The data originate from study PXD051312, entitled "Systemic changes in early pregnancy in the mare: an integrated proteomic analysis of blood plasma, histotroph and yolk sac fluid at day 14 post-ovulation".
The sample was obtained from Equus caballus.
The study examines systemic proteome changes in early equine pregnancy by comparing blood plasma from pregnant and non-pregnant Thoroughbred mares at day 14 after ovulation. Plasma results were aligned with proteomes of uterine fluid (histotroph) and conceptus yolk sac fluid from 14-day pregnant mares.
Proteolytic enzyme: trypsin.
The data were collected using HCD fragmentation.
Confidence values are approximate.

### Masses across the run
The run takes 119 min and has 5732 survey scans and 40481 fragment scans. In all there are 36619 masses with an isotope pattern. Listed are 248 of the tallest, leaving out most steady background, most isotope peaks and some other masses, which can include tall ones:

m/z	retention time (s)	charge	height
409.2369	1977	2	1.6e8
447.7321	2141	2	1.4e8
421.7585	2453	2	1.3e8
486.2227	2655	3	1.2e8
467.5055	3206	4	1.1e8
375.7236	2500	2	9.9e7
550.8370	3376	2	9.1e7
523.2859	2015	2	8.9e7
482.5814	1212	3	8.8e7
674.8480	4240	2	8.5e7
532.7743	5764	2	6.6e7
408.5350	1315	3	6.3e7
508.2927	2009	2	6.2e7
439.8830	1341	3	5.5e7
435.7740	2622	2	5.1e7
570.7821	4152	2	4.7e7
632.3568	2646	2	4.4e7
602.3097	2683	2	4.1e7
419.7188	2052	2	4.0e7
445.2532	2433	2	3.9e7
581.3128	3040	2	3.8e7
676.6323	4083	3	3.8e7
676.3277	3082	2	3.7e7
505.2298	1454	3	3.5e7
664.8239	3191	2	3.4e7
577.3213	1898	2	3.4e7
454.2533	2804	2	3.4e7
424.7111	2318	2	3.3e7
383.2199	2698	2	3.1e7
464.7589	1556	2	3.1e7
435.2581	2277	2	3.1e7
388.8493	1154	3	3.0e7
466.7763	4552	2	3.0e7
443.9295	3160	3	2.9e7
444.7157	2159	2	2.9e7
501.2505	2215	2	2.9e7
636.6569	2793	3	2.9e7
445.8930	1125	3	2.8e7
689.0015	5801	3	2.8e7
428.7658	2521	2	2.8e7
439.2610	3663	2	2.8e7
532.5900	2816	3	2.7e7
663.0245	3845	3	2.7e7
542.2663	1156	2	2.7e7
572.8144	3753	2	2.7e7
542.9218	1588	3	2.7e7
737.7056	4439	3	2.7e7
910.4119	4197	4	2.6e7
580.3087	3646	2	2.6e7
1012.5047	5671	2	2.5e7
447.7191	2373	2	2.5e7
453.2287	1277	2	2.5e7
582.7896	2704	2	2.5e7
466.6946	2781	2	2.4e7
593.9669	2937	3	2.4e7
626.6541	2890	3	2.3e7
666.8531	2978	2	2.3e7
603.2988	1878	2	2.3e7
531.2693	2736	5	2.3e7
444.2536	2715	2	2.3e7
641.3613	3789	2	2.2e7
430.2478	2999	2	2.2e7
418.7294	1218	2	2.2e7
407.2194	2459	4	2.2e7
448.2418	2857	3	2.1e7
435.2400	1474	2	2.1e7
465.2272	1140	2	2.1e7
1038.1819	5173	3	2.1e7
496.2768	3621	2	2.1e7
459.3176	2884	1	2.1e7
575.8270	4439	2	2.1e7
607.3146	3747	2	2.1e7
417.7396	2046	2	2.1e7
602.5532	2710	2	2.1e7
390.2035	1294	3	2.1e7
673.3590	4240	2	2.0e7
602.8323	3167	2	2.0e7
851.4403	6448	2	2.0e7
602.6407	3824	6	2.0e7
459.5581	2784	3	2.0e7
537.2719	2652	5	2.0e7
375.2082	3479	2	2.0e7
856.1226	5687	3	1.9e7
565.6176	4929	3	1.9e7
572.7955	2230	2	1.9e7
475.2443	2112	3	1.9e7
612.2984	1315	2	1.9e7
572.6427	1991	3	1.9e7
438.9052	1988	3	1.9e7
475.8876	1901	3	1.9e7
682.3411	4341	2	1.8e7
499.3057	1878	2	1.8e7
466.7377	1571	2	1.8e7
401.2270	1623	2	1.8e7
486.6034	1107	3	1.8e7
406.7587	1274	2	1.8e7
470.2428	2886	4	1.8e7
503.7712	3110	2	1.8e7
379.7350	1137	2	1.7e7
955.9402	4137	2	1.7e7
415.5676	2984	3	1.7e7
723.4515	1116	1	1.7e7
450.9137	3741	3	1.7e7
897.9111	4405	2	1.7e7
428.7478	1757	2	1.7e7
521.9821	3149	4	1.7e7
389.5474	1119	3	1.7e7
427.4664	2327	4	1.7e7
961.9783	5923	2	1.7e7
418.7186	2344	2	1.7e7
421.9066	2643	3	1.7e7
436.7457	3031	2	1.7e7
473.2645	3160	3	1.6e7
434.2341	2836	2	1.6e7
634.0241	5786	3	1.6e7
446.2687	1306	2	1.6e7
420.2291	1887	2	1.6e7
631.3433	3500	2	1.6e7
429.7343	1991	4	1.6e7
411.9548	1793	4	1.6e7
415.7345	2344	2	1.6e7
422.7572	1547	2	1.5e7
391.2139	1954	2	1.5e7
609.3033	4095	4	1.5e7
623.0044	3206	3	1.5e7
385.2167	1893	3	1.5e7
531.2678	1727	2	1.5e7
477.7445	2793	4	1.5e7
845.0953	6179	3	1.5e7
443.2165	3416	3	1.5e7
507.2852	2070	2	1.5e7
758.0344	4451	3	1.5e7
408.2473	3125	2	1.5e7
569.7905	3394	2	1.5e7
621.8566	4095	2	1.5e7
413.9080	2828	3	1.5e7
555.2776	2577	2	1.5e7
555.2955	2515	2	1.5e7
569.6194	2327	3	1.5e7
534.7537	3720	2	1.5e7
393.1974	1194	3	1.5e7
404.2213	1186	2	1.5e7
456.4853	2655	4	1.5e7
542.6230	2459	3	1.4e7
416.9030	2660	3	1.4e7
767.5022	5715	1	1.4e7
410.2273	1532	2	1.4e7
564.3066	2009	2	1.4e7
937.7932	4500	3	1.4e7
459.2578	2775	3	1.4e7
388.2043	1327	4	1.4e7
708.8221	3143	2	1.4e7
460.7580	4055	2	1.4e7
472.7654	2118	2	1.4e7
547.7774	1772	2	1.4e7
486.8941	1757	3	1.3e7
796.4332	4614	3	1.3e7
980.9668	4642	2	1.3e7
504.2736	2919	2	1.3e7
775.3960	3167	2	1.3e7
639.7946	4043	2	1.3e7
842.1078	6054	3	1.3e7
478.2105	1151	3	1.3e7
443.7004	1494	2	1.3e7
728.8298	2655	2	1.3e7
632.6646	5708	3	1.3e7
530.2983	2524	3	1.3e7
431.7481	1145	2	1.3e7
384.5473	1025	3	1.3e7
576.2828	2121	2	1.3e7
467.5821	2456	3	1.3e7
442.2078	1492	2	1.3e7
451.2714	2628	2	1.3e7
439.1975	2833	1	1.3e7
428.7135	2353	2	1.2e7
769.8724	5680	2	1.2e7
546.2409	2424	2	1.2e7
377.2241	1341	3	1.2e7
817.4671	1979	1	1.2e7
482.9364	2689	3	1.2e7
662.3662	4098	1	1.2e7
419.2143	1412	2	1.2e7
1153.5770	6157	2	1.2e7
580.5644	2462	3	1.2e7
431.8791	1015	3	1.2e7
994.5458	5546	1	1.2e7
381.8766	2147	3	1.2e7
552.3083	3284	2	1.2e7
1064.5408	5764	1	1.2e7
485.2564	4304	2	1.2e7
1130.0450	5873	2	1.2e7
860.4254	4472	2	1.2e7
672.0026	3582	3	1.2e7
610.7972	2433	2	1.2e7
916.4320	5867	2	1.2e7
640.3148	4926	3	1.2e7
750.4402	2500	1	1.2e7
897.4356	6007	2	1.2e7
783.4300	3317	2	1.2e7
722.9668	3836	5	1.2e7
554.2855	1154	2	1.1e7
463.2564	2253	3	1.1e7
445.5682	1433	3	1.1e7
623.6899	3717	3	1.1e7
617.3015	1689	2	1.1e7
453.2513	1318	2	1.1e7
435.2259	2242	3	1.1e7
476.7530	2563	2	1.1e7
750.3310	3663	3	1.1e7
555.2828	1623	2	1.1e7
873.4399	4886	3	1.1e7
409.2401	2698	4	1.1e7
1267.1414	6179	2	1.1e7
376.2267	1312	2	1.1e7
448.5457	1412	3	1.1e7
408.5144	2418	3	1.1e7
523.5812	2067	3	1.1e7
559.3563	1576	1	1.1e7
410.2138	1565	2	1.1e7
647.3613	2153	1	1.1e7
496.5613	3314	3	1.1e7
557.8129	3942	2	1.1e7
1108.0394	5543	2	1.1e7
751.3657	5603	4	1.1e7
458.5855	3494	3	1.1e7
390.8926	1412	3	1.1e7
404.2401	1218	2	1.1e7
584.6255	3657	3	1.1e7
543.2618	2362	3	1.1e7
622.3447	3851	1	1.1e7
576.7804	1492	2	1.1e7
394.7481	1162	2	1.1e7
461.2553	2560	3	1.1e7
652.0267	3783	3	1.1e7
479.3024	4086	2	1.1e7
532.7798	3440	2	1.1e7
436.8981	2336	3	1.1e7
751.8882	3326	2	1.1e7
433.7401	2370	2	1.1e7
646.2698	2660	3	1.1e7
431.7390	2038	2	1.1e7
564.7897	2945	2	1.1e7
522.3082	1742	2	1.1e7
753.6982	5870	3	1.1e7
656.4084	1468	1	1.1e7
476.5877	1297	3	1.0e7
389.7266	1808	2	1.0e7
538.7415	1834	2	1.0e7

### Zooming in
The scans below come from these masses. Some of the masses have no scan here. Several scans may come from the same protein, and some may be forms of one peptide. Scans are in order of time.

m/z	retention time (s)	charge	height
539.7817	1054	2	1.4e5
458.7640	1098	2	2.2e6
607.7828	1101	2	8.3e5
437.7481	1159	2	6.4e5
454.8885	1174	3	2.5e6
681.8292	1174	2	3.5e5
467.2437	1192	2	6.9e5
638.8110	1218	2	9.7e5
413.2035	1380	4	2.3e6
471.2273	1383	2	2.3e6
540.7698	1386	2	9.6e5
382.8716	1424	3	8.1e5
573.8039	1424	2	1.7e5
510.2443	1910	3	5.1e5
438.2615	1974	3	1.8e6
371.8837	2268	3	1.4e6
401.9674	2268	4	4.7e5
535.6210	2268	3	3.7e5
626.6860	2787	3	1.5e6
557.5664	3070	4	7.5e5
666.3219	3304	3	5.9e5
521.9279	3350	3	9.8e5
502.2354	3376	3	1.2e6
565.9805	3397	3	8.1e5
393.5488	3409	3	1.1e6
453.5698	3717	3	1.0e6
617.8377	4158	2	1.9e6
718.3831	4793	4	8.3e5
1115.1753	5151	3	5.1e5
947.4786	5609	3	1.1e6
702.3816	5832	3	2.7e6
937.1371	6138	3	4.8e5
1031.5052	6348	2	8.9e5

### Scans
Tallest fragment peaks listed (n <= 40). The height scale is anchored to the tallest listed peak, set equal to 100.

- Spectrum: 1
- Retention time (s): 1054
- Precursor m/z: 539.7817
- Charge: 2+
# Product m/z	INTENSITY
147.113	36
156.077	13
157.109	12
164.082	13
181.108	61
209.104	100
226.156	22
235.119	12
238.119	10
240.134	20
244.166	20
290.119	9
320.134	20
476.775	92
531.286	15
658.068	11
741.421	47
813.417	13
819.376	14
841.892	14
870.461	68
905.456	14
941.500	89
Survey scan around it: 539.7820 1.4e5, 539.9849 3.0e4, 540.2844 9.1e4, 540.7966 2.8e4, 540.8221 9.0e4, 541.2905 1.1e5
Peak assignments: 147.113 is y1 +K, 741.421 is y6, 870.461 is y7 +E, 941.500 is y8 +A, 209.104 is b2 +HA, 819.376 is b7, 320.134 is b3-H2O, 181.108 is a2
Putative IDs:
- HAEHRGMLK - 99%
From: Ezrin (EZR, F7BPT4)

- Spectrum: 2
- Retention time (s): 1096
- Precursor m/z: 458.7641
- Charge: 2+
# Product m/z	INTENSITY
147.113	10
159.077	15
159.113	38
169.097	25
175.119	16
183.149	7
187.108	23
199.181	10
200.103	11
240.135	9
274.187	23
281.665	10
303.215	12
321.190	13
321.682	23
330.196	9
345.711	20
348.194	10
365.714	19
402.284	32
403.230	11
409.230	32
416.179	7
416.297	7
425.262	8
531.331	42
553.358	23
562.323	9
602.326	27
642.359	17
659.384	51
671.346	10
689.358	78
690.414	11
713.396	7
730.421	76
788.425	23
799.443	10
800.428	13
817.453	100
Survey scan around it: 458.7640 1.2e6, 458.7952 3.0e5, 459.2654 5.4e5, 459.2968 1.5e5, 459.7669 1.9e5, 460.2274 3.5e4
Peak assignments: 147.113 is y1 +K, 303.215 is y2 +R, 402.284 is y3 +V, 531.331 is y4 +E, 659.384 is y5 +Q, 330.196 is y5 2+, 730.421 is y6 +A, 365.714 is y6 2+, 817.453 is y7 +S, 409.230 is y7 2+, 187.108 is b2 +VS, 642.359 is y5-NH3, 321.190 is y5-H2O 2+, 321.682 is y5-NH3 2+, 713.396 is y6-NH3, 799.443 is y7-H2O, 800.428 is y7-NH3, 169.097 is b2-H2O, 240.135 is b3-H2O, 159.113 is a2, 159.077 is internal-SA, 200.103 is internal-AQ, 416.179 is internal-SAQE
Putative IDs:
- VSAQEVRK - 99%
From: Ezrin (EZR, F7BPT4)

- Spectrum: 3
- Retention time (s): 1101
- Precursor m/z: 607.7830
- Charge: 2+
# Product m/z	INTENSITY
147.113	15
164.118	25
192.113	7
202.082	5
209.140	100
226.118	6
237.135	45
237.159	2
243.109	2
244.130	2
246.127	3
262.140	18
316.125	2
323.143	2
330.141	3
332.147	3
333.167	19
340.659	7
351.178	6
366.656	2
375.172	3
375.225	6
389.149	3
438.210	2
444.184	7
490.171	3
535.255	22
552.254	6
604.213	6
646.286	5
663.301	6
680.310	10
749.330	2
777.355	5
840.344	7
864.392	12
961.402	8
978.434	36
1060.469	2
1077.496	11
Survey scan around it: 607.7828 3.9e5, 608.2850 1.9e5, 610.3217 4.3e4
Peak assignments: 147.113 is y1 +K, 262.140 is y2 +D, 375.225 is y3 +L, 535.255 is y4 +C(cam), 777.355 is y6 +NQ, 864.392 is y7 +S, 978.434 is y8 +N, 1077.496 is y9 +V, 237.135 is b2 +HV, 351.178 is b3 +N, 438.210 is b4 +S, 552.254 is b5 +N, 680.310 is b6 +Q, 340.659 is b6 2+, 840.344 is b7 +C(cam), 244.130 is y2-H2O, 646.286 is y5-NH3, 961.402 is y8-NH3, 1060.469 is y9-NH3, 333.167 is b3-H2O, 332.147 is b6-NH3 2+, 209.140 is a2, 202.082 is internal-NS, 243.109 is internal-NQ, 316.125 is internal-NSN, 330.141 is internal-SNQ, 389.149 is internal-C(cam)LD, 444.184 is internal-NSNQ, 490.171 is internal-SNQC(cam)
Putative IDs:
- HVNSNQC(cam)LDK - 99%
From: Polypeptide N-acetylgalactosaminyltransferase (GALNT1, F7BR14)

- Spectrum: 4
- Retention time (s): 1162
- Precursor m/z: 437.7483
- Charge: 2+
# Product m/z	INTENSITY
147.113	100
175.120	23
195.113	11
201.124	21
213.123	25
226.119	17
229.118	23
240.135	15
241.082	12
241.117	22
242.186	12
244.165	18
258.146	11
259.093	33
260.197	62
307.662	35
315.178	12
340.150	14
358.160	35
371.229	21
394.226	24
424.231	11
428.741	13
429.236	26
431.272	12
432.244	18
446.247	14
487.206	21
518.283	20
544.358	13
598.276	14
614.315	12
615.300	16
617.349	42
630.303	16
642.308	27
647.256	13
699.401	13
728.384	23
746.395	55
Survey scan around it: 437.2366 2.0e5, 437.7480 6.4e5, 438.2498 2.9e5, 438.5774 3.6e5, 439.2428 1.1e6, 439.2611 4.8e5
Peak assignments: 147.113 is y1 +K, 260.197 is y2 +L, 518.283 is y4 +EE, 617.349 is y5 +V, 746.395 is y6 +E, 258.146 is b2 +KE, 615.300 is b5 +VEE, 728.384 is b6 +L, 242.186 is y2-H2O, 371.229 is y3-H2O, 240.135 is b2-H2O, 241.117 is b2-NH3, 598.276 is b5-NH3, 428.741 is precursor-H2O 2+, 429.236 is precursor-NH3 2+, 201.124 is internal-EV-CO, 229.118 is internal-EV, 241.082 is internal-EE-H2O, 259.093 is internal-EE, 340.150 is internal-EVE-H2O, 358.160 is internal-EVE, 487.206 is internal-EVEE
Putative IDs:
- KEVEELK - 95%
From: Aminoacyl tRNA synthetase complex interacting multifunctional protein 1 (AIMP1, A0A9L0SAW2)

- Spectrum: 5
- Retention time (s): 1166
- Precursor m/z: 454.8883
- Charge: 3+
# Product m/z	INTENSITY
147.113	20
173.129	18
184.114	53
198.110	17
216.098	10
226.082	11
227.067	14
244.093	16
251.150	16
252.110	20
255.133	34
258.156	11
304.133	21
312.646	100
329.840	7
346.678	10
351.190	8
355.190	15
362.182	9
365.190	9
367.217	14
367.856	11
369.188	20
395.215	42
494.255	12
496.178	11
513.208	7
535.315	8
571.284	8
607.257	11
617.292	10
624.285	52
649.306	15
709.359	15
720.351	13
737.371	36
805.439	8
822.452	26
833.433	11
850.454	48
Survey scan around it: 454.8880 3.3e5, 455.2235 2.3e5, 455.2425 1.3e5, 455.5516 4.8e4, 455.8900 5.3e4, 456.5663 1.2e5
Peak assignments: 513.208 is y4, 258.156 is b2 +RT, 395.215 is b3 +H, 198.110 is b3 2+, 255.133 is b4 2+ +N, 624.285 is b5 +D, 312.646 is b5 2+, 737.371 is b6 +I, 369.188 is b6 2+, 850.454 is b7 +I, 494.255 is b8 2+ +H, 244.093 is y2-H2O, 496.178 is y4-NH3, 607.257 is b5-NH3, 304.133 is b5-NH3 2+, 833.433 is b7-NH3, 367.217 is a3, 251.150 is internal-IH, 252.110 is internal-HN, 365.190 is internal-IHN
Putative IDs:
- RTHNDIIHNEN - 99%
From: Ezrin (EZR, F7BPT4)

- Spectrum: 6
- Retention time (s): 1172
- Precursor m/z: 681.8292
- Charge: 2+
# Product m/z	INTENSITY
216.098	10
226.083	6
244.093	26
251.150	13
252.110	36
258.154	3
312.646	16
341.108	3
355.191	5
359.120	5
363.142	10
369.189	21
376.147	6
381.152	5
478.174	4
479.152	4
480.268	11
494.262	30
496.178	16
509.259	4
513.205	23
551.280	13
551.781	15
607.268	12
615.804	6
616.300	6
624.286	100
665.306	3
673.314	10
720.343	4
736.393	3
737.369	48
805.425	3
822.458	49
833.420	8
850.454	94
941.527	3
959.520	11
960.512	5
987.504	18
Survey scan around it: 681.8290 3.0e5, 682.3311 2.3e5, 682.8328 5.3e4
The same neutral mass as scan 5, in a different charge state and at about the same time. Recurring here: scan 5's b2, b5, b5 2+, b6, b6 2+, b7, b8 2+ and y4.
Peak assignments: 376.147 is y3 +NEN, 513.205 is y4 +H, 258.154 is b2 +RT, 509.259 is b4 +HN, 624.286 is b5 +D, 312.646 is b5 2+, 737.369 is b6 +I, 369.189 is b6 2+, 850.454 is b7 +I, 987.504 is b8 +H, 494.262 is b8 2+, 551.280 is b9 2+ +N, 615.804 is b10 2+ +E, 244.093 is y2-H2O, 359.120 is y3-NH3, 496.178 is y4-NH3, 720.343 is b6-NH3, 833.420 is b7-NH3, 822.458 is a7, 959.520 is a8, 673.314 is precursor-NH3 2+, 251.150 is internal-IH, 252.110 is internal-HN, 363.142 is internal-HNE-H2O, 381.152 is internal-HNE, 551.781 is b9 2+ M+1, 616.300 is b10 2+ M+1
Putative IDs:
- RTHNDIIHNEN - 99%
From: Ezrin (EZR, F7BPT4)

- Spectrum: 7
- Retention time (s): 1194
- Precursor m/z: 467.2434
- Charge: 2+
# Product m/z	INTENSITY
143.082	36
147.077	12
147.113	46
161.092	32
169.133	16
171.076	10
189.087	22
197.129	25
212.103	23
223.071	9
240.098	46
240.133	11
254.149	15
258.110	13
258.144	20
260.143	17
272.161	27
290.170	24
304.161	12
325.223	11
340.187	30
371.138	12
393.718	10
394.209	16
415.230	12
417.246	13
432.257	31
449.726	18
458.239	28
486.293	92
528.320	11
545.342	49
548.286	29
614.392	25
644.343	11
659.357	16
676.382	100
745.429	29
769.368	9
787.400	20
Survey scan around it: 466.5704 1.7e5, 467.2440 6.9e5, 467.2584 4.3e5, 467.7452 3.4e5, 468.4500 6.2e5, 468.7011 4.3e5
Peak assignments: 147.113 is y1 +K, 432.257 is y3 +RE, 545.342 is y4 +L, 676.382 is y5 +M, 258.110 is b2 +EQ, 258.144 is y2-H2O, 415.230 is y3-NH3, 528.320 is y4-NH3, 659.357 is y5-NH3, 393.718 is y6-H2O 2+, 394.209 is y6-NH3 2+, 240.098 is b2-H2O, 371.138 is b3-H2O, 769.368 is b6-H2O, 458.239 is precursor-H2O 2+
Putative IDs:
- EQMLREK - 98%
From: Ezrin (EZR, F7BPT4)

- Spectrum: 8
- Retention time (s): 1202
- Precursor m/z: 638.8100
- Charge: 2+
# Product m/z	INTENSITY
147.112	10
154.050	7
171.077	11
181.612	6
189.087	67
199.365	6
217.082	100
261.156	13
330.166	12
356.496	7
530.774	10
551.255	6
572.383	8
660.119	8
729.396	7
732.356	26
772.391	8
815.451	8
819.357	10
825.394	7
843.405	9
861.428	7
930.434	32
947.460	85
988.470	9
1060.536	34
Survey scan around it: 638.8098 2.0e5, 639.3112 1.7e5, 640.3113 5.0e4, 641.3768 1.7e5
Peak assignments: 147.112 is y1 +K, 261.156 is y2 +N, 732.356 is y6, 947.460 is y8 +SQ, 1060.536 is y9 +L, 530.774 is y9 2+, 217.082 is b2 +SE, 330.166 is b3 +L, 772.391 is b7, 843.405 is y7-NH3, 930.434 is y8-NH3, 189.087 is a2
Putative IDs:
- SELSQARDENK - 99%
From: Ezrin (EZR, F7BPT4)

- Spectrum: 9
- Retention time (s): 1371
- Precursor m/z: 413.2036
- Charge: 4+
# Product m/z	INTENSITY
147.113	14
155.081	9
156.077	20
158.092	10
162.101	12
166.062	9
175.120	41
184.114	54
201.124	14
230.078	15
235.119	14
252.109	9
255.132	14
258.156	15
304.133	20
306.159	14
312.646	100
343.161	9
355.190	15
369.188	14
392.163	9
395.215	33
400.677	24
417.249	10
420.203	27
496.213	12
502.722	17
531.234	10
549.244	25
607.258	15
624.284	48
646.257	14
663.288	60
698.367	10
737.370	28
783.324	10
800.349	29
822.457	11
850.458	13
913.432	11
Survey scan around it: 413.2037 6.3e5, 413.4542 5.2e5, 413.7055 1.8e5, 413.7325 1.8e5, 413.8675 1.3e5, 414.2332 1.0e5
Against scan 6, the neutral mass is about 287.14 Da heavier. The peaks in common include scan 6's b2, b5, b5 2+, b6, b6 2+ and b7. Shifted by that mass: that scan's y3 to 663.288 (y5 here), y4 to 800.349 (y6 here).
Peak assignments: 175.120 is y1 +R, 306.159 is y2 +M, 420.203 is y3 +N, 549.244 is y4 +E, 663.288 is y5 +N, 800.349 is y6 +H, 400.677 is y6 2+, 913.432 is y7 +I, 258.156 is b2 +RT, 395.215 is b3 +H, 255.132 is b4 2+ +N, 624.284 is b5 +D, 312.646 is b5 2+, 737.370 is b6 +I, 369.188 is b6 2+, 850.458 is b7 +I, 158.092 is y1-NH3, 531.234 is y4-H2O, 646.257 is y5-NH3, 783.324 is y6-NH3, 392.163 is y6-NH3 2+, 607.258 is b5-NH3, 304.133 is b5-NH3 2+, 822.457 is a7, 230.078 is internal-ND, 252.109 is internal-HN, 343.161 is internal-NDI
Putative IDs:
- RTHNDIIHNENMR - 99%
From: Ezrin (EZR, F7BPT4)

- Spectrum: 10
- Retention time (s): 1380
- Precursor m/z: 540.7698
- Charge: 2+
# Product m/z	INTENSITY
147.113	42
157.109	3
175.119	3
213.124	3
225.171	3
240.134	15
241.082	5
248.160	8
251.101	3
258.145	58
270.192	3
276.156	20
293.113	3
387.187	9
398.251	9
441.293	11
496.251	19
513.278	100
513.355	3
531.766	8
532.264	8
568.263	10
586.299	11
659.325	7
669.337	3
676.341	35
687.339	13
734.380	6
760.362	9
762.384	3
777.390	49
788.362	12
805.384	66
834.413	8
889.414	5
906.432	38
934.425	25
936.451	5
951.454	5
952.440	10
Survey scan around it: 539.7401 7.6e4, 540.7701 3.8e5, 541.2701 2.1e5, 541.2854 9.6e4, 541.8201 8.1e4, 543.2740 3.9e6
Peak assignments: 147.113 is y1 +K, 276.156 is y2 +E, 568.263 is y4 +YE, 270.192 is b2 +RL, 398.251 is b3 +Q, 513.278 is b4 +D, 676.341 is b5 +Y, 805.384 is b6 +E, 934.425 is b7 +E, 258.145 is y2-H2O, 387.187 is y3-H2O, 496.251 is b4-NH3, 788.362 is b6-NH3, 777.390 is a6, 906.432 is a7, 531.766 is precursor-H2O 2+, 293.113 is internal-YE, 532.264 is precursor-H2O 2+ M+1
Putative IDs:
- RLQDYEEK - 99%
From: Ezrin (EZR, F7BPT4)

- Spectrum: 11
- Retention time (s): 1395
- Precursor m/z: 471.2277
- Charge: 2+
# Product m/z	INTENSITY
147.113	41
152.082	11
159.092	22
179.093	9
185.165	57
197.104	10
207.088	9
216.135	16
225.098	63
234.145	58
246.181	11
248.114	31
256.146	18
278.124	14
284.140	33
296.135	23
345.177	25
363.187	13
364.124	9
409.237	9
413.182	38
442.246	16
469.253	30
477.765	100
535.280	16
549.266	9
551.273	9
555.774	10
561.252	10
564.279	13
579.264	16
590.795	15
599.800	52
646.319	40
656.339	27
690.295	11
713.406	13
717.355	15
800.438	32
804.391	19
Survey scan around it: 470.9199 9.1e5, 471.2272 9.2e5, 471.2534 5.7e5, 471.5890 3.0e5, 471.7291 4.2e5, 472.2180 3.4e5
Peak assignments: 147.113 is y1 +K, 234.145 is y2 +S, 363.187 is y3 +E, 549.266 is y4 +W, 646.319 is y5 +P, 717.355 is y6 +A, 804.391 is y7 +S, 225.098 is b2 +HS, 296.135 is b3 +A, 579.264 is b5 +PW, 216.135 is y2-H2O, 345.177 is y3-H2O, 207.088 is b2-H2O, 278.124 is b3-H2O, 561.252 is b5-H2O, 690.295 is b6-H2O, 197.104 is a2, 551.273 is a5, 256.146 is internal-PW-CO, 284.140 is internal-PW, 413.182 is internal-PWE, 159.092 is Imm-W
Putative IDs:
- HSAPWESK - 99%
From: ATP synthase F(0) complex subunit 8 (MT-ATP8, P48663)

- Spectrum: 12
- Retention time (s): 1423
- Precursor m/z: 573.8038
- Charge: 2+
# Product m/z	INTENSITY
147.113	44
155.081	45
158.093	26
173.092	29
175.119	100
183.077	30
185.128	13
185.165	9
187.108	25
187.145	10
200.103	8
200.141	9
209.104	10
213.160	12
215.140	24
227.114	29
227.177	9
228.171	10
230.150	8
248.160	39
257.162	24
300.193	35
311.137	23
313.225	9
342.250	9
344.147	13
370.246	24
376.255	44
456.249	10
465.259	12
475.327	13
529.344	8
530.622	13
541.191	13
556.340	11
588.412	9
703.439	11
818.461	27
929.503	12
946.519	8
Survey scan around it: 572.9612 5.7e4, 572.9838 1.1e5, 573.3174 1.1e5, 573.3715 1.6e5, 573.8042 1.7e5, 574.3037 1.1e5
Peak assignments: 147.113 is y1 +K, 248.160 is y2 +T, 376.255 is y3 +K, 475.327 is y4 +V, 588.412 is y5 +L, 703.439 is y6 +D, 818.461 is y7 +D, 946.519 is y8 +Q, 230.150 is y2-H2O, 929.503 is y8-NH3, 465.259 is y8-NH3 2+, 183.077 is b2-H2O, 311.137 is b3-H2O, 541.191 is b5-H2O, 173.092 is a2, 344.147 is internal-DDL
Putative IDs:
- EAQDDLVKTK - 99%
From: Ezrin (EZR, F7BPT4)

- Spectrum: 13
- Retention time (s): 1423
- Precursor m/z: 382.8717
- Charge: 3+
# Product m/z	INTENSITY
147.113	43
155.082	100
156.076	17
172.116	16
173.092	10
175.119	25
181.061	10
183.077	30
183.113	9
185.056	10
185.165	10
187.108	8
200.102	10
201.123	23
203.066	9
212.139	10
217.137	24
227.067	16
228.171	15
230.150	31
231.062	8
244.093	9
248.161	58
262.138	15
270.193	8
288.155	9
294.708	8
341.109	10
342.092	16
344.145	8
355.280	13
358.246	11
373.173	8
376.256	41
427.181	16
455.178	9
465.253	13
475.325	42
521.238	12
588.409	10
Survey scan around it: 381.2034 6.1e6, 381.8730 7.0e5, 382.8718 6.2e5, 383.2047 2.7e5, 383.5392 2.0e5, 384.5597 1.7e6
The same neutral mass as scan 12, in a different charge state and at about the same time. Shared peaks include that scan's y1, y2, y3, y4 and y5.
Peak assignments: 147.113 is y1 +K, 248.161 is y2 +T, 376.256 is y3 +K, 475.325 is y4 +V, 588.409 is y5 +L, 294.708 is y5 2+, 230.150 is y2-H2O, 358.246 is y3-H2O, 465.253 is y8-NH3 2+, 183.077 is b2-H2O, 173.092 is a2, 344.145 is internal-DDL
Putative IDs:
- EAQDDLVKTK - 99%
From: Ezrin (EZR, F7BPT4)

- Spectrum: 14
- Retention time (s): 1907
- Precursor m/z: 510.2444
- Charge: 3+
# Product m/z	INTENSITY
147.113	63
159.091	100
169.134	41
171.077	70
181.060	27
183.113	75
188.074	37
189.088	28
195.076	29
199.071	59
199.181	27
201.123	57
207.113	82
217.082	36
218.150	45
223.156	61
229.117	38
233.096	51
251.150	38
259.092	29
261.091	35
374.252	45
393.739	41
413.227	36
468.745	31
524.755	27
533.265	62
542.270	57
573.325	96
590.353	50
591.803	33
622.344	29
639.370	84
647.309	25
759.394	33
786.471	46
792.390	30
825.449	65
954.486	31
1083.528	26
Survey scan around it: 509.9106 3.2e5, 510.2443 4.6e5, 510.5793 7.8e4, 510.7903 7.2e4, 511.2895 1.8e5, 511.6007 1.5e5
Peak assignments: 147.113 is y1 +K, 218.150 is y2 +A, 374.252 is y3 +R, 639.370 is y5 +QH, 825.449 is y6 +W, 413.227 is y6 2+, 954.486 is y7 +E, 1083.528 is y8 +E, 542.270 is y8 2+, 591.803 is y9 2+ +V, 217.082 is b2 +ES, 201.123 is y2-NH3, 622.344 is y5-NH3, 468.745 is y7-H2O 2+, 533.265 is y8-H2O 2+, 199.071 is b2-H2O, 189.088 is a2, 229.117 is internal-EV, 259.092 is internal-EE, 159.091 is Imm-W
Putative IDs:
- ESEVEEWQHRAK via the M+1 peak - 99%
From: Ezrin (EZR, F7BPT4)

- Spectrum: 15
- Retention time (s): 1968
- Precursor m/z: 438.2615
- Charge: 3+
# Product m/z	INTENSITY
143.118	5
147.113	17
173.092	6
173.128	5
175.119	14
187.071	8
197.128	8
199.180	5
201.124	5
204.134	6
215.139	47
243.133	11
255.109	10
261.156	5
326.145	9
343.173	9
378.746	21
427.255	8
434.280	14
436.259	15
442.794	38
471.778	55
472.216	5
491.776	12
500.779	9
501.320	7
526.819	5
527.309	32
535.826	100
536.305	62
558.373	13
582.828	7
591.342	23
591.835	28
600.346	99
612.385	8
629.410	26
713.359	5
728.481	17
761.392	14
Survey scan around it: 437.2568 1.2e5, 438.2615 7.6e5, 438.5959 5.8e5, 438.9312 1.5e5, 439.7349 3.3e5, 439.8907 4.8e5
Peak assignments: 147.113 is y1 +K, 558.373 is y5, 629.410 is y6 +A, 728.481 is y7 +V, 442.794 is y8 2+ +R, 535.826 is y10 2+ +AD, 600.346 is y11 2+ +E, 243.133 is b2 +LE, 201.124 is y2-NH3, 612.385 is y6-NH3, 434.280 is y8-NH3 2+, 526.819 is y10-H2O 2+, 527.309 is y10-NH3 2+, 591.342 is y11-H2O 2+, 591.835 is y11-NH3 2+, 215.139 is a2, 187.071 is internal-AD, 343.173 is internal-ADR, 472.216 is internal-EADR
Putative IDs:
- LEADRVAALRAK - 99%
From: Ezrin (EZR, F7BPT4)

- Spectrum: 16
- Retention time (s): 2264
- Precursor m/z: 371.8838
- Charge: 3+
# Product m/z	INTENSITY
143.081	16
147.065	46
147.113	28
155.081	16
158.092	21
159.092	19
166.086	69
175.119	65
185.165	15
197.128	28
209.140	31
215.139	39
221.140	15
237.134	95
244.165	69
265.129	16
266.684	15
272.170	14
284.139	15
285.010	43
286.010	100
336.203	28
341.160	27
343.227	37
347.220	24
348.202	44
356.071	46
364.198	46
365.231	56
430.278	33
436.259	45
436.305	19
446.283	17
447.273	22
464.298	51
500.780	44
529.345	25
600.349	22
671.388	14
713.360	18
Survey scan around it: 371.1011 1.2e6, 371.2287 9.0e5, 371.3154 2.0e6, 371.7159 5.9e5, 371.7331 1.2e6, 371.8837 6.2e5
Compared with scan 15, the neutral mass is about 199.13 Da lighter. Shifted by that mass, divided by the ion's charge: that scan's y6 to 430.278 (y4 here), y7 to 529.345 (y5 here), y8 2+ to 343.227 (y6 2+ here), y10 2+ to 436.259 (y8 2+ here), y11 2+ to 500.780 (y9 2+ here).
Peak assignments: 175.119 is y1 +R, 430.278 is y4 +AAL, 529.345 is y5 +V, 343.227 is y6 2+ +R, 436.259 is y8 2+ +AD, 500.780 is y9 2+ +E, 158.092 is y1-NH3, 215.139 is a2
Putative IDs:
- LEADRVAALR - 99%
From: Ezrin (EZR, F7BPT4)

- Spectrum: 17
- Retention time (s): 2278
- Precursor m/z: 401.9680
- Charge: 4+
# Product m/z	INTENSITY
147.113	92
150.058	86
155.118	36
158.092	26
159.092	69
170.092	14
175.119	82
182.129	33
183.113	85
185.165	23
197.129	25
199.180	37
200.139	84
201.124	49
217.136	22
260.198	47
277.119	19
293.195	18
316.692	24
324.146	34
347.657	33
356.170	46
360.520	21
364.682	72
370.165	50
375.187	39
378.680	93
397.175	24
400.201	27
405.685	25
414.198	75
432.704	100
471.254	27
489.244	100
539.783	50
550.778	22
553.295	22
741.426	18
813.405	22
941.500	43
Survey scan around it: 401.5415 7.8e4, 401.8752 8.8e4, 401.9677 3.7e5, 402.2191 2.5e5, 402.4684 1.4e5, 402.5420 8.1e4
Compared with scan 1, this peptide measures about 526.29 Da heavier. Shared peaks include scan 1's y1, y6 and y8.
Peak assignments: 147.113 is y1 +K, 260.198 is y2 +L, 741.426 is y6, 941.500 is y8 +AE, 471.254 is y8 2+, 539.783 is y9 2+ +H, 159.092 is Imm-W
Putative IDs:
- IQVWHAEHRGMLK - 90%
From: Ezrin (EZR, F7BPT4)

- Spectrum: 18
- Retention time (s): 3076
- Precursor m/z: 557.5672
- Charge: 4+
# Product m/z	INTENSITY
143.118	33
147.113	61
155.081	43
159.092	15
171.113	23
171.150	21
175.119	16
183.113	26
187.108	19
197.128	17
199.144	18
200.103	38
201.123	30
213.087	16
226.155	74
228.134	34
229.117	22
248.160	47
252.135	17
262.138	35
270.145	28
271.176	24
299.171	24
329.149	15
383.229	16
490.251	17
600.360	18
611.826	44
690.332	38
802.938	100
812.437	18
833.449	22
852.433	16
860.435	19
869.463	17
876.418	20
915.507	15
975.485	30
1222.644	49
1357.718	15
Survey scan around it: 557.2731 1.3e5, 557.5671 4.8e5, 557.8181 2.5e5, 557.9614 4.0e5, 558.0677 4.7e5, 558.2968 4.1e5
Peak assignments: 147.113 is y1 +K, 248.160 is y2 +T, 1222.644 is y11, 611.826 is y11 2+, 802.938 is y15 2+, 915.507 is y17 2+ +PK, 200.103 is b3 +AGA, 299.171 is b4 +V, 271.176 is a4, 228.134 is internal-GAV, 252.135 is internal-PTA-H2O, 270.145 is internal-PTA, 383.229 is internal-PTAL
Putative IDs:
- AGAVVPKPTALPSSRGEYVVTK - 90%
From: NADH dehydrogenase [ubiquinone] iron-sulfur protein 7, mitochondrial (NDUFS7, F7D489)

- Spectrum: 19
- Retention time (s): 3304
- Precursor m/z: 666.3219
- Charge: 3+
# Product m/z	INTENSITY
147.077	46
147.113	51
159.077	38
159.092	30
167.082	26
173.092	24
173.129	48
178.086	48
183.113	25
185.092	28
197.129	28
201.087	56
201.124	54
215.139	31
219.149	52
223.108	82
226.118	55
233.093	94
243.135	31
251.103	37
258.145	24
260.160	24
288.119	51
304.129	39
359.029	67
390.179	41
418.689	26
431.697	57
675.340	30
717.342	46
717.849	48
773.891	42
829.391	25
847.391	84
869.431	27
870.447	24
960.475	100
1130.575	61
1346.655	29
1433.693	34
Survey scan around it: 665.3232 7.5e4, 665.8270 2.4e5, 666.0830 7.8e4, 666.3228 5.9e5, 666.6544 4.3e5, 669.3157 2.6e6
Peak assignments: 147.113 is y1 +K, 675.340 is y5, 847.391 is y7 +GD, 960.475 is y8 +L, 1130.575 is y10 +GI, 1346.655 is y12 +SE, 1433.693 is y13 +S, 717.342 is y13 2+, 773.891 is y14 2+ +L, 251.103 is b2 +YS, 258.145 is y2-H2O, 829.391 is y7-H2O, 233.093 is b2-H2O, 304.129 is b3-H2O, 223.108 is a2, 159.077 is internal-SA, 173.092 is internal-AE-CO, 173.129 is internal-LS-CO, 183.113 is internal-LS-H2O, 201.087 is internal-AE, 201.124 is internal-LS, 215.139 is internal-EL-CO, 243.135 is internal-EL, 288.119 is internal-SAE, 717.849 is y13 2+ M+1
Putative IDs:
- YSAELSSEGILGDRNEEK - 99%
From: Ezrin (EZR, F7BPT4)

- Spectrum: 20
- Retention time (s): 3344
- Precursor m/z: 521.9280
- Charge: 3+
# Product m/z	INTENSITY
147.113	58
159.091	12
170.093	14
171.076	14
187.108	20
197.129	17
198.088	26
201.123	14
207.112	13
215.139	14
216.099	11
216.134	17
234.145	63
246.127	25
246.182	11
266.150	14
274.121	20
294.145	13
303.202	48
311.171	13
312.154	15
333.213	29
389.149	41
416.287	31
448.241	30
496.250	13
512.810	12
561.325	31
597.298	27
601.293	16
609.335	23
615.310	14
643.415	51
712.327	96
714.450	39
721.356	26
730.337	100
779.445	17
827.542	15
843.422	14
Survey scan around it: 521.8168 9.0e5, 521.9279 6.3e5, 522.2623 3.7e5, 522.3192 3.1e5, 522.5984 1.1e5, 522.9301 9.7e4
Peak assignments: 147.113 is y1 +K, 234.145 is y2 +S, 333.213 is y3 +V, 448.241 is y4 +D, 561.325 is y5 +L, 721.356 is y6 +C(cam), 615.310 is b5, 730.337 is b6 +D, 843.422 is b7 +L, 216.134 is y2-H2O, 597.298 is b5-H2O, 712.327 is b6-H2O, 215.139 is a2, 187.108 is internal-VS, 246.127 is internal-LC(cam)-CO, 274.121 is internal-LC(cam), 389.149 is internal-DLC(cam)
Putative IDs:
- EIRTDDLC(cam)LDVSK - 99%
From: Polypeptide N-acetylgalactosaminyltransferase (GALNT1, F7BR14)

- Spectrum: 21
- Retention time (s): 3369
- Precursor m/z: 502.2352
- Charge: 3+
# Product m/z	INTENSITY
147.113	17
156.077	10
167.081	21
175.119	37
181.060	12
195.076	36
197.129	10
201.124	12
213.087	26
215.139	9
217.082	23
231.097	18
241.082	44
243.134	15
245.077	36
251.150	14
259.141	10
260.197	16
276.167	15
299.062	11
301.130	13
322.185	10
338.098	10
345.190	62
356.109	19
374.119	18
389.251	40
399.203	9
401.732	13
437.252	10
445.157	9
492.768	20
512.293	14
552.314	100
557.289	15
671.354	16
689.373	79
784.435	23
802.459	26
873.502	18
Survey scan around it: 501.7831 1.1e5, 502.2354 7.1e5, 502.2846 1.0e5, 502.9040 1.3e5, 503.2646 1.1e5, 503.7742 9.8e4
Peak assignments: 175.119 is y1 +R, 276.167 is y2 +T, 389.251 is y3 +L, 552.314 is y4 +Y, 689.373 is y5 +H, 345.190 is y5 2+, 802.459 is y6 +L, 401.732 is y6 2+, 873.502 is y7 +A, 437.252 is y7 2+, 374.119 is b3 +EED, 259.141 is y2-NH3, 492.768 is y8-H2O 2+, 557.289 is y9-H2O 2+, 241.082 is b2-H2O, 356.109 is b3-H2O, 231.097 is a2, 197.129 is internal-LT-H2O, 215.139 is internal-LT, 217.082 is internal-ED-CO, 245.077 is internal-ED, 251.150 is internal-LH, 301.130 is internal-HY, 322.185 is internal-ALH, 445.157 is internal-DEEA
Putative IDs:
- EEDEEALHYLTR - 99%
From: SET nuclear proto-oncogene (SET, A0A5F5PI68)

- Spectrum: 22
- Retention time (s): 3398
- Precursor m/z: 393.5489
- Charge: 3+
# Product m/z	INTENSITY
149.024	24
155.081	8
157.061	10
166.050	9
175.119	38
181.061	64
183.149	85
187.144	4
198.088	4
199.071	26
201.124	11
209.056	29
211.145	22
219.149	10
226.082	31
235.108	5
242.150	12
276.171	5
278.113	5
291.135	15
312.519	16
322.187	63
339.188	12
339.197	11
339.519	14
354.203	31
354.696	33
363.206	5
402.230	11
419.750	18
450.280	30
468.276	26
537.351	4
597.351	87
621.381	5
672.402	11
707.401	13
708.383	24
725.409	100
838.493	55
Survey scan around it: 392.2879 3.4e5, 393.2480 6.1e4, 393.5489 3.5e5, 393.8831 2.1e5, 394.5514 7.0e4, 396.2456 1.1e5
Peak assignments: 175.119 is y1 +R, 322.187 is y2 +F, 450.280 is y3 +K, 597.351 is y4 +F, 725.409 is y5 +Q, 363.206 is y5 2+, 838.493 is y6 +L, 419.750 is y6 2+, 468.276 is y7 2+ +P, 312.519 is y7 3+, 708.383 is y5-NH3, 354.696 is y5-NH3 2+, 226.082 is b2-H2O, 183.149 is internal-PL-CO, 211.145 is internal-PL, 242.150 is internal-LQ, 276.171 is internal-FK
Putative IDs:
- ENPLQFKFR - 99%
From: Ezrin (EZR, F7BPT4)

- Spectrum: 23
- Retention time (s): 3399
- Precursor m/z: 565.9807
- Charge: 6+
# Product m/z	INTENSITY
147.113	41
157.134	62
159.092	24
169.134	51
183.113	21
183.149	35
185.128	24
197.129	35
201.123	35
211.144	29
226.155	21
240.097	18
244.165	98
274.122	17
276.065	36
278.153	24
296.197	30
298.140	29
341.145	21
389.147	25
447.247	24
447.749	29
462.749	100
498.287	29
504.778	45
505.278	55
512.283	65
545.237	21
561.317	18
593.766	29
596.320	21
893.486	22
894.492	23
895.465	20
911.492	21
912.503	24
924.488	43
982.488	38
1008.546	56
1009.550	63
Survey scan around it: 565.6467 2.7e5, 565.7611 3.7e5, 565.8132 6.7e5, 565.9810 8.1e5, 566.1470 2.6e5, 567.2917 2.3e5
Peak assignments: 147.113 is y1 +K, 244.165 is y2 +P, 924.488 is b9, 462.749 is b9 2+, 512.283 is b10 2+ +V, 226.155 is y2-H2O, 296.197 is internal-PVV, 341.145 is internal-PAGD
Putative IDs:
- KERGLPAGDVLEPVQKPHEGPGEMGKPVVIPK via the M+2 peak - 60%
From: Polypeptide N-acetylgalactosaminyltransferase (GALNT1, F7BR14), if the peptide is right

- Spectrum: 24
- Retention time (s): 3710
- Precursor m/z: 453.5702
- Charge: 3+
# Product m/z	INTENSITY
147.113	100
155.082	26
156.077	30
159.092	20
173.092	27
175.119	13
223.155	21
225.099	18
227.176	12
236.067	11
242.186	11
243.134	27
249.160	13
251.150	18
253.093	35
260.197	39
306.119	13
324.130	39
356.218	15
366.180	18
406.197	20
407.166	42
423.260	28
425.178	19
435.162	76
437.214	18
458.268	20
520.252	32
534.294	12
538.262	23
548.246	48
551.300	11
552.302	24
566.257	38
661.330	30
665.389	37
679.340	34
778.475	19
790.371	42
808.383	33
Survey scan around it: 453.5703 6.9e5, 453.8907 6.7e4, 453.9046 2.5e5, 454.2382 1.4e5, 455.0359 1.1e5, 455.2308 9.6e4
Peak assignments: 147.113 is y1 +K, 260.197 is y2 +L, 423.260 is y3 +Y, 552.302 is y4 +E, 665.389 is y5 +I, 778.475 is y6 +I, 458.268 is y7 2+ +H, 551.300 is y9 2+ +AD, 242.186 is y2-H2O, 534.294 is y4-H2O, 324.130 is internal-ADH, 356.218 is internal-IIE, 366.180 is internal-DHI, 406.197 is internal-IEY, 437.214 is internal-ADHI
Putative IDs:
- GAEADHIIEYLK - 99%
From: Aminoacyl tRNA synthetase complex interacting multifunctional protein 1 (AIMP1, A0A9L0SAW2)

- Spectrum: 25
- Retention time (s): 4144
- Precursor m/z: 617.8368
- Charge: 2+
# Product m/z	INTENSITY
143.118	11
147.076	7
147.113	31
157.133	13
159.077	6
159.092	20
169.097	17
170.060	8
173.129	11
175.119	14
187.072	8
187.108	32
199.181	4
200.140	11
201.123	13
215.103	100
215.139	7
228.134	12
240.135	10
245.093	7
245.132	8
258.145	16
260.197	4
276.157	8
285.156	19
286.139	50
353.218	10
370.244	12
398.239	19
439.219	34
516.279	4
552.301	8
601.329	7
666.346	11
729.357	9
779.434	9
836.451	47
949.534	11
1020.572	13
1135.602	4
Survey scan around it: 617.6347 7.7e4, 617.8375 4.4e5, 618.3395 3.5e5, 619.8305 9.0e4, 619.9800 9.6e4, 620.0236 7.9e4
Peak assignments: 147.113 is y1 +K, 276.157 is y2 +E, 439.219 is y3 +Y, 552.301 is y4 +I, 666.346 is y5 +N, 779.434 is y6 +L, 836.451 is y7 +G, 949.534 is y8 +L, 1020.572 is y9 +A, 1135.602 is y10 +D, 215.103 is b2 +VD, 286.139 is b3 +A, 187.108 is a2, 258.145 is a3, 159.077 is internal-DA-CO, 187.072 is internal-DA, 200.140 is internal-LN-CO, 228.134 is internal-LN, 285.156 is internal-GLN, 398.239 is internal-LGLN
Putative IDs:
- VDALGLNIYEK - 99%
From: Ezrin (EZR, F7BPT4)

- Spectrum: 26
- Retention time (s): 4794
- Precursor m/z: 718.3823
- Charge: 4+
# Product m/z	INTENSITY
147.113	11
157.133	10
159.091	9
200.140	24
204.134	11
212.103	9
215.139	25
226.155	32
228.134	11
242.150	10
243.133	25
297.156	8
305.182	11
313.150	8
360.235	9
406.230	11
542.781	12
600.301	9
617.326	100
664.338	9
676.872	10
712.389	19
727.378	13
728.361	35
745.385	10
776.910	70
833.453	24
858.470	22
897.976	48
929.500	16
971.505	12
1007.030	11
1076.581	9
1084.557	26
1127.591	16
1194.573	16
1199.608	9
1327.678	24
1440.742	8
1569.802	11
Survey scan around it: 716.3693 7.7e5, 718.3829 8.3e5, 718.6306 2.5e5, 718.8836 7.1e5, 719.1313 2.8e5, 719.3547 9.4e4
Peak assignments: 147.113 is y1 +K, 204.134 is y2 +G, 305.182 is y3 +T, 406.230 is y4 +T, 617.326 is y6 +PN, 745.385 is y7 +Q, 858.470 is y8 +I, 929.500 is y9 +A, 1076.581 is y10 +F, 226.155 is b2 +PK, 676.872 is b12 2+, 712.389 is b13 2+ +A, 776.910 is b14 2+ +E, 833.453 is b15 2+ +L, 897.976 is b16 2+ +E, 971.505 is b17 2+ +F, 1007.030 is b18 2+ +A, 1127.591 is b20 2+ +IQ, 600.301 is y6-NH3, 727.378 is y7-H2O, 728.361 is y7-NH3, 200.140 is internal-IN-CO, 212.103 is internal-PN, 215.139 is internal-EL-CO, 228.134 is internal-IN, 242.150 is internal-IQ, 243.133 is internal-EL, 313.150 is internal-PNT
Putative IDs:
- PKPINVRVTTMDAELEFAIQPNTTGK - 99%
From: Ezrin (EZR, F7BPT4)

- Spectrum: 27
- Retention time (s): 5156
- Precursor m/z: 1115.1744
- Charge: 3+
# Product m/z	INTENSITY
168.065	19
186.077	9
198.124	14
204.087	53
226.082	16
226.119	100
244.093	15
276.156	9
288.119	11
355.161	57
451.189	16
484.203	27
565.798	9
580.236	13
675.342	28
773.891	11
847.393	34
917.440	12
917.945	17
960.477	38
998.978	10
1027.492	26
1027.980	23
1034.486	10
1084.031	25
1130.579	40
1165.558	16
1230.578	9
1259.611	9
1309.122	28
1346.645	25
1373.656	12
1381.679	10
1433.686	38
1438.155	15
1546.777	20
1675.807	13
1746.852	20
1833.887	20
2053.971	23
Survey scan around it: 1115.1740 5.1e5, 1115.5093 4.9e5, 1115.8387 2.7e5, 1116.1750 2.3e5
Relative to scan 19, this peptide measures about 1346.56 Da heavier. The peaks in common include that scan's y5, y7, y8, y10, y12, y13 and y14 2+.
Peak assignments: 276.156 is y2 +EK, 675.342 is y5 +RNE, 847.393 is y7 +GD, 960.477 is y8 +L, 1130.579 is y10 +GI, 565.798 is y10 2+, 1259.611 is y11 +E, 1346.645 is y12 +S, 1433.686 is y13 +S, 1546.777 is y14 +L, 773.891 is y14 2+, 1675.807 is y15 +E, 1746.852 is y16 +A, 1833.887 is y17 +S, 917.440 is y17 2+, 998.978 is y18 2+ +Y, 2053.971 is y19 +G, 1027.492 is y19 2+, 1084.031 is y20 2+ +L, 1165.558 is y21 2+ +Y, 1309.122 is y24 2+ +GTE, 1373.656 is y25 2+ +E, 1438.155 is y26 2+ +E, 244.093 is b2 +EN, 226.082 is b2-H2O, 451.189 is b4-H2O, 580.236 is b5-H2O, 198.124 is internal-PQ-CO, 226.119 is internal-PQ, 288.119 is internal-EGT, 355.161 is internal-PQE, 484.203 is internal-PQEE, 917.945 is y17 2+ M+1
Putative IDs:
- ENPQEEGTEYLGYSAELSSEGILGDRNEEK - 99%
From: Ezrin (EZR, F7BPT4)

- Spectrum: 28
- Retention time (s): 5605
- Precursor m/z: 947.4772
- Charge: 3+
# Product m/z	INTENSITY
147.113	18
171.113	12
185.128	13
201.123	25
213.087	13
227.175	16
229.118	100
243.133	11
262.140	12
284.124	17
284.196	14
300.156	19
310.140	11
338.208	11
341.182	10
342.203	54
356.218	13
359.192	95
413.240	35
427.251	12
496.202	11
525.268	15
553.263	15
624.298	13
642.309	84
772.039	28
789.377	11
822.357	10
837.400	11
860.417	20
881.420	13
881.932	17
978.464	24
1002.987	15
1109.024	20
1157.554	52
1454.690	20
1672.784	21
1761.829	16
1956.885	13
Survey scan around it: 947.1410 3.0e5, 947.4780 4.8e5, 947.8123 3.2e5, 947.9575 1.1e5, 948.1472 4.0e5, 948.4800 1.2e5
Peak assignments: 147.113 is y1 +K, 262.140 is y2 +D, 359.192 is y3 +P, 642.309 is y6 +PGE, 789.377 is y7 +F, 860.417 is y8 +A, 1761.829 is y16, 881.420 is y16 2+, 1002.987 is y19 2+ +GSV, 1109.024 is y21 2+ +PD, 1157.554 is y22 2+ +P, 229.118 is b2 +VE, 342.203 is b3 +I, 341.182 is y3-H2O, 624.298 is y6-H2O, 201.123 is a2, 185.128 is internal-LA, 213.087 is internal-PD, 227.175 is internal-IL, 243.133 is internal-EI, 284.124 is internal-PGE, 310.140 is internal-PPD, 338.208 is internal-EIL-H2O, 356.218 is internal-EIL, 496.202 is internal-PGEPD, 553.263 is internal-PPDGSV
Putative IDs:
- VEILAPPDGSVPGDRITFDAFPGEPDK via the M+1 peak - 90%
From: Aminoacyl tRNA synthetase complex interacting multifunctional protein 1 (AIMP1, A0A9L0SAW2)

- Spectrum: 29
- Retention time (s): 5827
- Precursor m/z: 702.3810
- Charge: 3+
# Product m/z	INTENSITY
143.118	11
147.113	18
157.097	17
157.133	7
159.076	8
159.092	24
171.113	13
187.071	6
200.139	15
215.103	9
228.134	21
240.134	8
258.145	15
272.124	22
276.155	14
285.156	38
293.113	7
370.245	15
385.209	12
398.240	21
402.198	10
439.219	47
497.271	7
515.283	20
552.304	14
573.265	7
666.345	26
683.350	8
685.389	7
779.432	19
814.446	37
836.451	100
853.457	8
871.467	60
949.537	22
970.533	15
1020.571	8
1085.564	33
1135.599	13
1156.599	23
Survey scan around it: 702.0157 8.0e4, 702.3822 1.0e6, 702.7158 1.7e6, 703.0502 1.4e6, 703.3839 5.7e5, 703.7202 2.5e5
Relative to scan 25, the neutral mass is about 870.46 Da heavier. Recurring here: scan 25's y3, y4, y5, y6, y7, y8, y9 and y10. Shifted by that mass: that scan's b2 to 1085.564 (b10 here), b3 to 1156.599 (b11 here).
Peak assignments: 147.113 is y1 +K, 276.155 is y2 +E, 439.219 is y3 +Y, 552.304 is y4 +I, 666.345 is y5 +N, 779.432 is y6 +L, 836.451 is y7 +G, 949.537 is y8 +L, 1020.571 is y9 +A, 1135.599 is y10 +D, 402.198 is b4, 515.283 is b5 +L, 258.145 is b5 2+, 814.446 is b7 +WL, 871.467 is b8 +G, 970.533 is b9 +V, 1085.564 is b10 +D, 1156.599 is b11 +A, 497.271 is b5-H2O, 683.350 is b6-H2O, 853.457 is b8-H2O, 143.118 is internal-LG-CO, 157.097 is internal-GV, 159.076 is internal-GT, 171.113 is internal-LG, 187.071 is internal-DA, 200.139 is internal-LN-CO, 215.103 is internal-VD, 228.134 is internal-LN, 272.124 is internal-GVD, 285.156 is internal-GLN, 293.113 is internal-YE, 385.209 is internal-LGVD, 398.240 is internal-LGLN, 159.092 is Imm-W
Putative IDs:
- KGTDLWLGVDALGLNIYEK - 99%
From: Ezrin (EZR, F7BPT4)

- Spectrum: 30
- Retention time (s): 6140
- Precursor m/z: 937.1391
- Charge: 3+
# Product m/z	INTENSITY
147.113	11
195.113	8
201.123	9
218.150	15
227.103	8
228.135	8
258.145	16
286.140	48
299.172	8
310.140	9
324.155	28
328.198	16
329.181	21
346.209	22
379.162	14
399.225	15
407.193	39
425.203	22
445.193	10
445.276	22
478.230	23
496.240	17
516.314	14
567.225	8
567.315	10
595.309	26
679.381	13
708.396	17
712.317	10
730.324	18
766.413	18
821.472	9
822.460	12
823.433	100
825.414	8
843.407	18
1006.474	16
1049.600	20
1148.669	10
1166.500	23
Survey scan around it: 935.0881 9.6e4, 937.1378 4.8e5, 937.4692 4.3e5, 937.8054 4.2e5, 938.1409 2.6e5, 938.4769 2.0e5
Peak assignments: 147.113 is y1 +K, 218.150 is y2 +A, 346.209 is y3 +Q, 445.276 is y4 +V, 516.314 is y5 +A, 679.381 is y6 +Y, 766.413 is y7 +S, 823.433 is y8 +G, 1049.600 is y10 +LL, 1148.669 is y11 +V, 822.460 is y16 2+, 286.140 is b3 +DGI, 399.225 is b4 +L, 730.324 is b7 +SDE, 843.407 is b8 +I, 1006.474 is b9 +Y, 1166.500 is b10 +C(cam), 201.123 is y2-NH3, 328.198 is y3-H2O, 329.181 is y3-NH3, 712.317 is b7-H2O, 825.414 is b8-H2O, 258.145 is a3, 195.113 is internal-PP, 227.103 is internal-PE, 228.135 is internal-VQ, 299.172 is internal-AVQ, 324.155 is internal-PPE, 379.162 is internal-GSYA, 425.203 is internal-PPET, 445.193 is internal-LSDE, 496.240 is internal-PPETA, 595.309 is internal-PPETAV
Putative IDs:
- DGILSDEIYC(cam)PPETAVLLGSYAVQAK - 99%
From: Ezrin (EZR, F7BPT4)

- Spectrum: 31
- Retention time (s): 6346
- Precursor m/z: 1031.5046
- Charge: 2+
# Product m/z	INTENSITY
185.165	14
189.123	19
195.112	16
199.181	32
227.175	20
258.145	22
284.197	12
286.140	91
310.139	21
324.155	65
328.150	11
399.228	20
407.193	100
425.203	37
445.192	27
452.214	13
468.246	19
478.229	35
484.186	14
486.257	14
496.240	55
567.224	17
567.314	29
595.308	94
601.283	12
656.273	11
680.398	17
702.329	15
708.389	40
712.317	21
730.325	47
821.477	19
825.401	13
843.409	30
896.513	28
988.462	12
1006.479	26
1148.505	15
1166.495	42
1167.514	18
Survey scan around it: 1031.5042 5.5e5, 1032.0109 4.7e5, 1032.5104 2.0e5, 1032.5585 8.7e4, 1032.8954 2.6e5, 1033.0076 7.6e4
Compared with scan 30, the neutral mass is about 747.40 Da lighter. The peaks in common include that scan's b3, b4, b7, b8, b9 and b10.
Peak assignments: 189.123 is y2 +LG, 896.513 is y9, 286.140 is b3 +DGI, 399.228 is b4 +L, 486.257 is b5 +S, 601.283 is b6 +D, 730.325 is b7 +E, 843.409 is b8 +I, 1006.479 is b9 +Y, 1166.495 is b10 +C(cam), 284.197 is y3-H2O, 468.246 is b5-H2O, 712.317 is b7-H2O, 825.401 is b8-H2O, 988.462 is b9-H2O, 1148.505 is b10-H2O, 258.145 is a3, 702.329 is a7, 310.139 is internal-PET-H2O, 324.155 is internal-PPE, 328.150 is internal-PET, 425.203 is internal-PPET, 445.192 is internal-LSDE, 484.186 is internal-C(cam)PPE, 496.240 is internal-PPETA, 595.308 is internal-PPETAV
Putative IDs:
- DGILSDEIYC(cam)PPETAVLLG - 99%
From: Ezrin (EZR, F7BPT4)

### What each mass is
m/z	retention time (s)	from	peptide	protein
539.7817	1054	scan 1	HAEHRGMLK	EZR
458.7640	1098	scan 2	VSAQEVRK	EZR
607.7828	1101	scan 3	HVNSNQC(cam)LDK	GALNT1
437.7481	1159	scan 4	KEVEELK	AIMP1
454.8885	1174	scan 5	RTHNDIIHNEN	EZR
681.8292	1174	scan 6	RTHNDIIHNEN	EZR
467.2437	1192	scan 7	EQMLREK	EZR
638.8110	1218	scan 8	SELSQARDENK	EZR
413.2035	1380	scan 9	RTHNDIIHNENMR	EZR
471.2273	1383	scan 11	HSAPWESK	MT-ATP8
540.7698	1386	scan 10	RLQDYEEK	EZR
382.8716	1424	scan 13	EAQDDLVKTK	EZR
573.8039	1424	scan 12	EAQDDLVKTK	EZR
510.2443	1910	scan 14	ESEVEEWQHRAK via the M+1 peak	EZR
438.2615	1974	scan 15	LEADRVAALRAK	EZR
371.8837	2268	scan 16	LEADRVAALR	EZR
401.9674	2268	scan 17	IQVWHAEHRGMLK	EZR
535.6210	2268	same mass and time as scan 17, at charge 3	IQVWHAEHRGMLK	EZR
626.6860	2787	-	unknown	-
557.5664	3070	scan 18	AGAVVPKPTALPSSRGEYVVTK	NDUFS7
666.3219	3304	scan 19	YSAELSSEGILGDRNEEK	EZR
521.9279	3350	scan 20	EIRTDDLC(cam)LDVSK	GALNT1
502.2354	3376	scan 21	EEDEEALHYLTR	SET
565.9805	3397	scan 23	KERGLPAGDVLEPVQKPHEGPGEMGKPVVIPK via the M+2 peak (uncertain)	GALNT1, if the peptide is right
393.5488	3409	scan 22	ENPLQFKFR	EZR
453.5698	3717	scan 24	GAEADHIIEYLK	AIMP1
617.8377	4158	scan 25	VDALGLNIYEK	EZR
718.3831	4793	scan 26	PKPINVRVTTMDAELEFAIQPNTTGK	EZR
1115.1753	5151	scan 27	ENPQEEGTEYLGYSAELSSEGILGDRNEEK	EZR
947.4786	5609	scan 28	VEILAPPDGSVPGDRITFDAFPGEPDK via the M+1 peak	AIMP1
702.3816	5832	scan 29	KGTDLWLGVDALGLNIYEK	EZR
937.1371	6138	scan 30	DGILSDEIYC(cam)PPETAVLLGSYAVQAK	EZR
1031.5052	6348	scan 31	DGILSDEIYC(cam)PPETAVLLG	EZR

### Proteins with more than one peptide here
- Scans 1, 2, 5, 6, 7, 8, 9, 10, 12, 13, 14, 15, 16, 17, 19, 22, 25, 26, 27, 29, 30 and 31: 20 peptides of Ezrin (EZR, F7BPT4). These scans cover residues 80-105, 143-159, 186-211, 250-262, 290-308, 416-422, 428-435, 467-478, 517-538, 565-594 and 614-637 of its 664 residues.
- Scans 3 and 20: 2 peptides of Polypeptide N-acetylgalactosaminyltransferase (GALNT1, F7BR14). These scans cover residues 475-487 and 517-526 of its 559 residues. Scan 23 may belong here too.
- Scans 4, 24 and 28: 3 peptides of Aminoacyl tRNA synthetase complex interacting multifunctional protein 1 (AIMP1, A0A9L0SAW2). These scans cover residues 24-35, 66-72 and 288-314 of its 351 residues.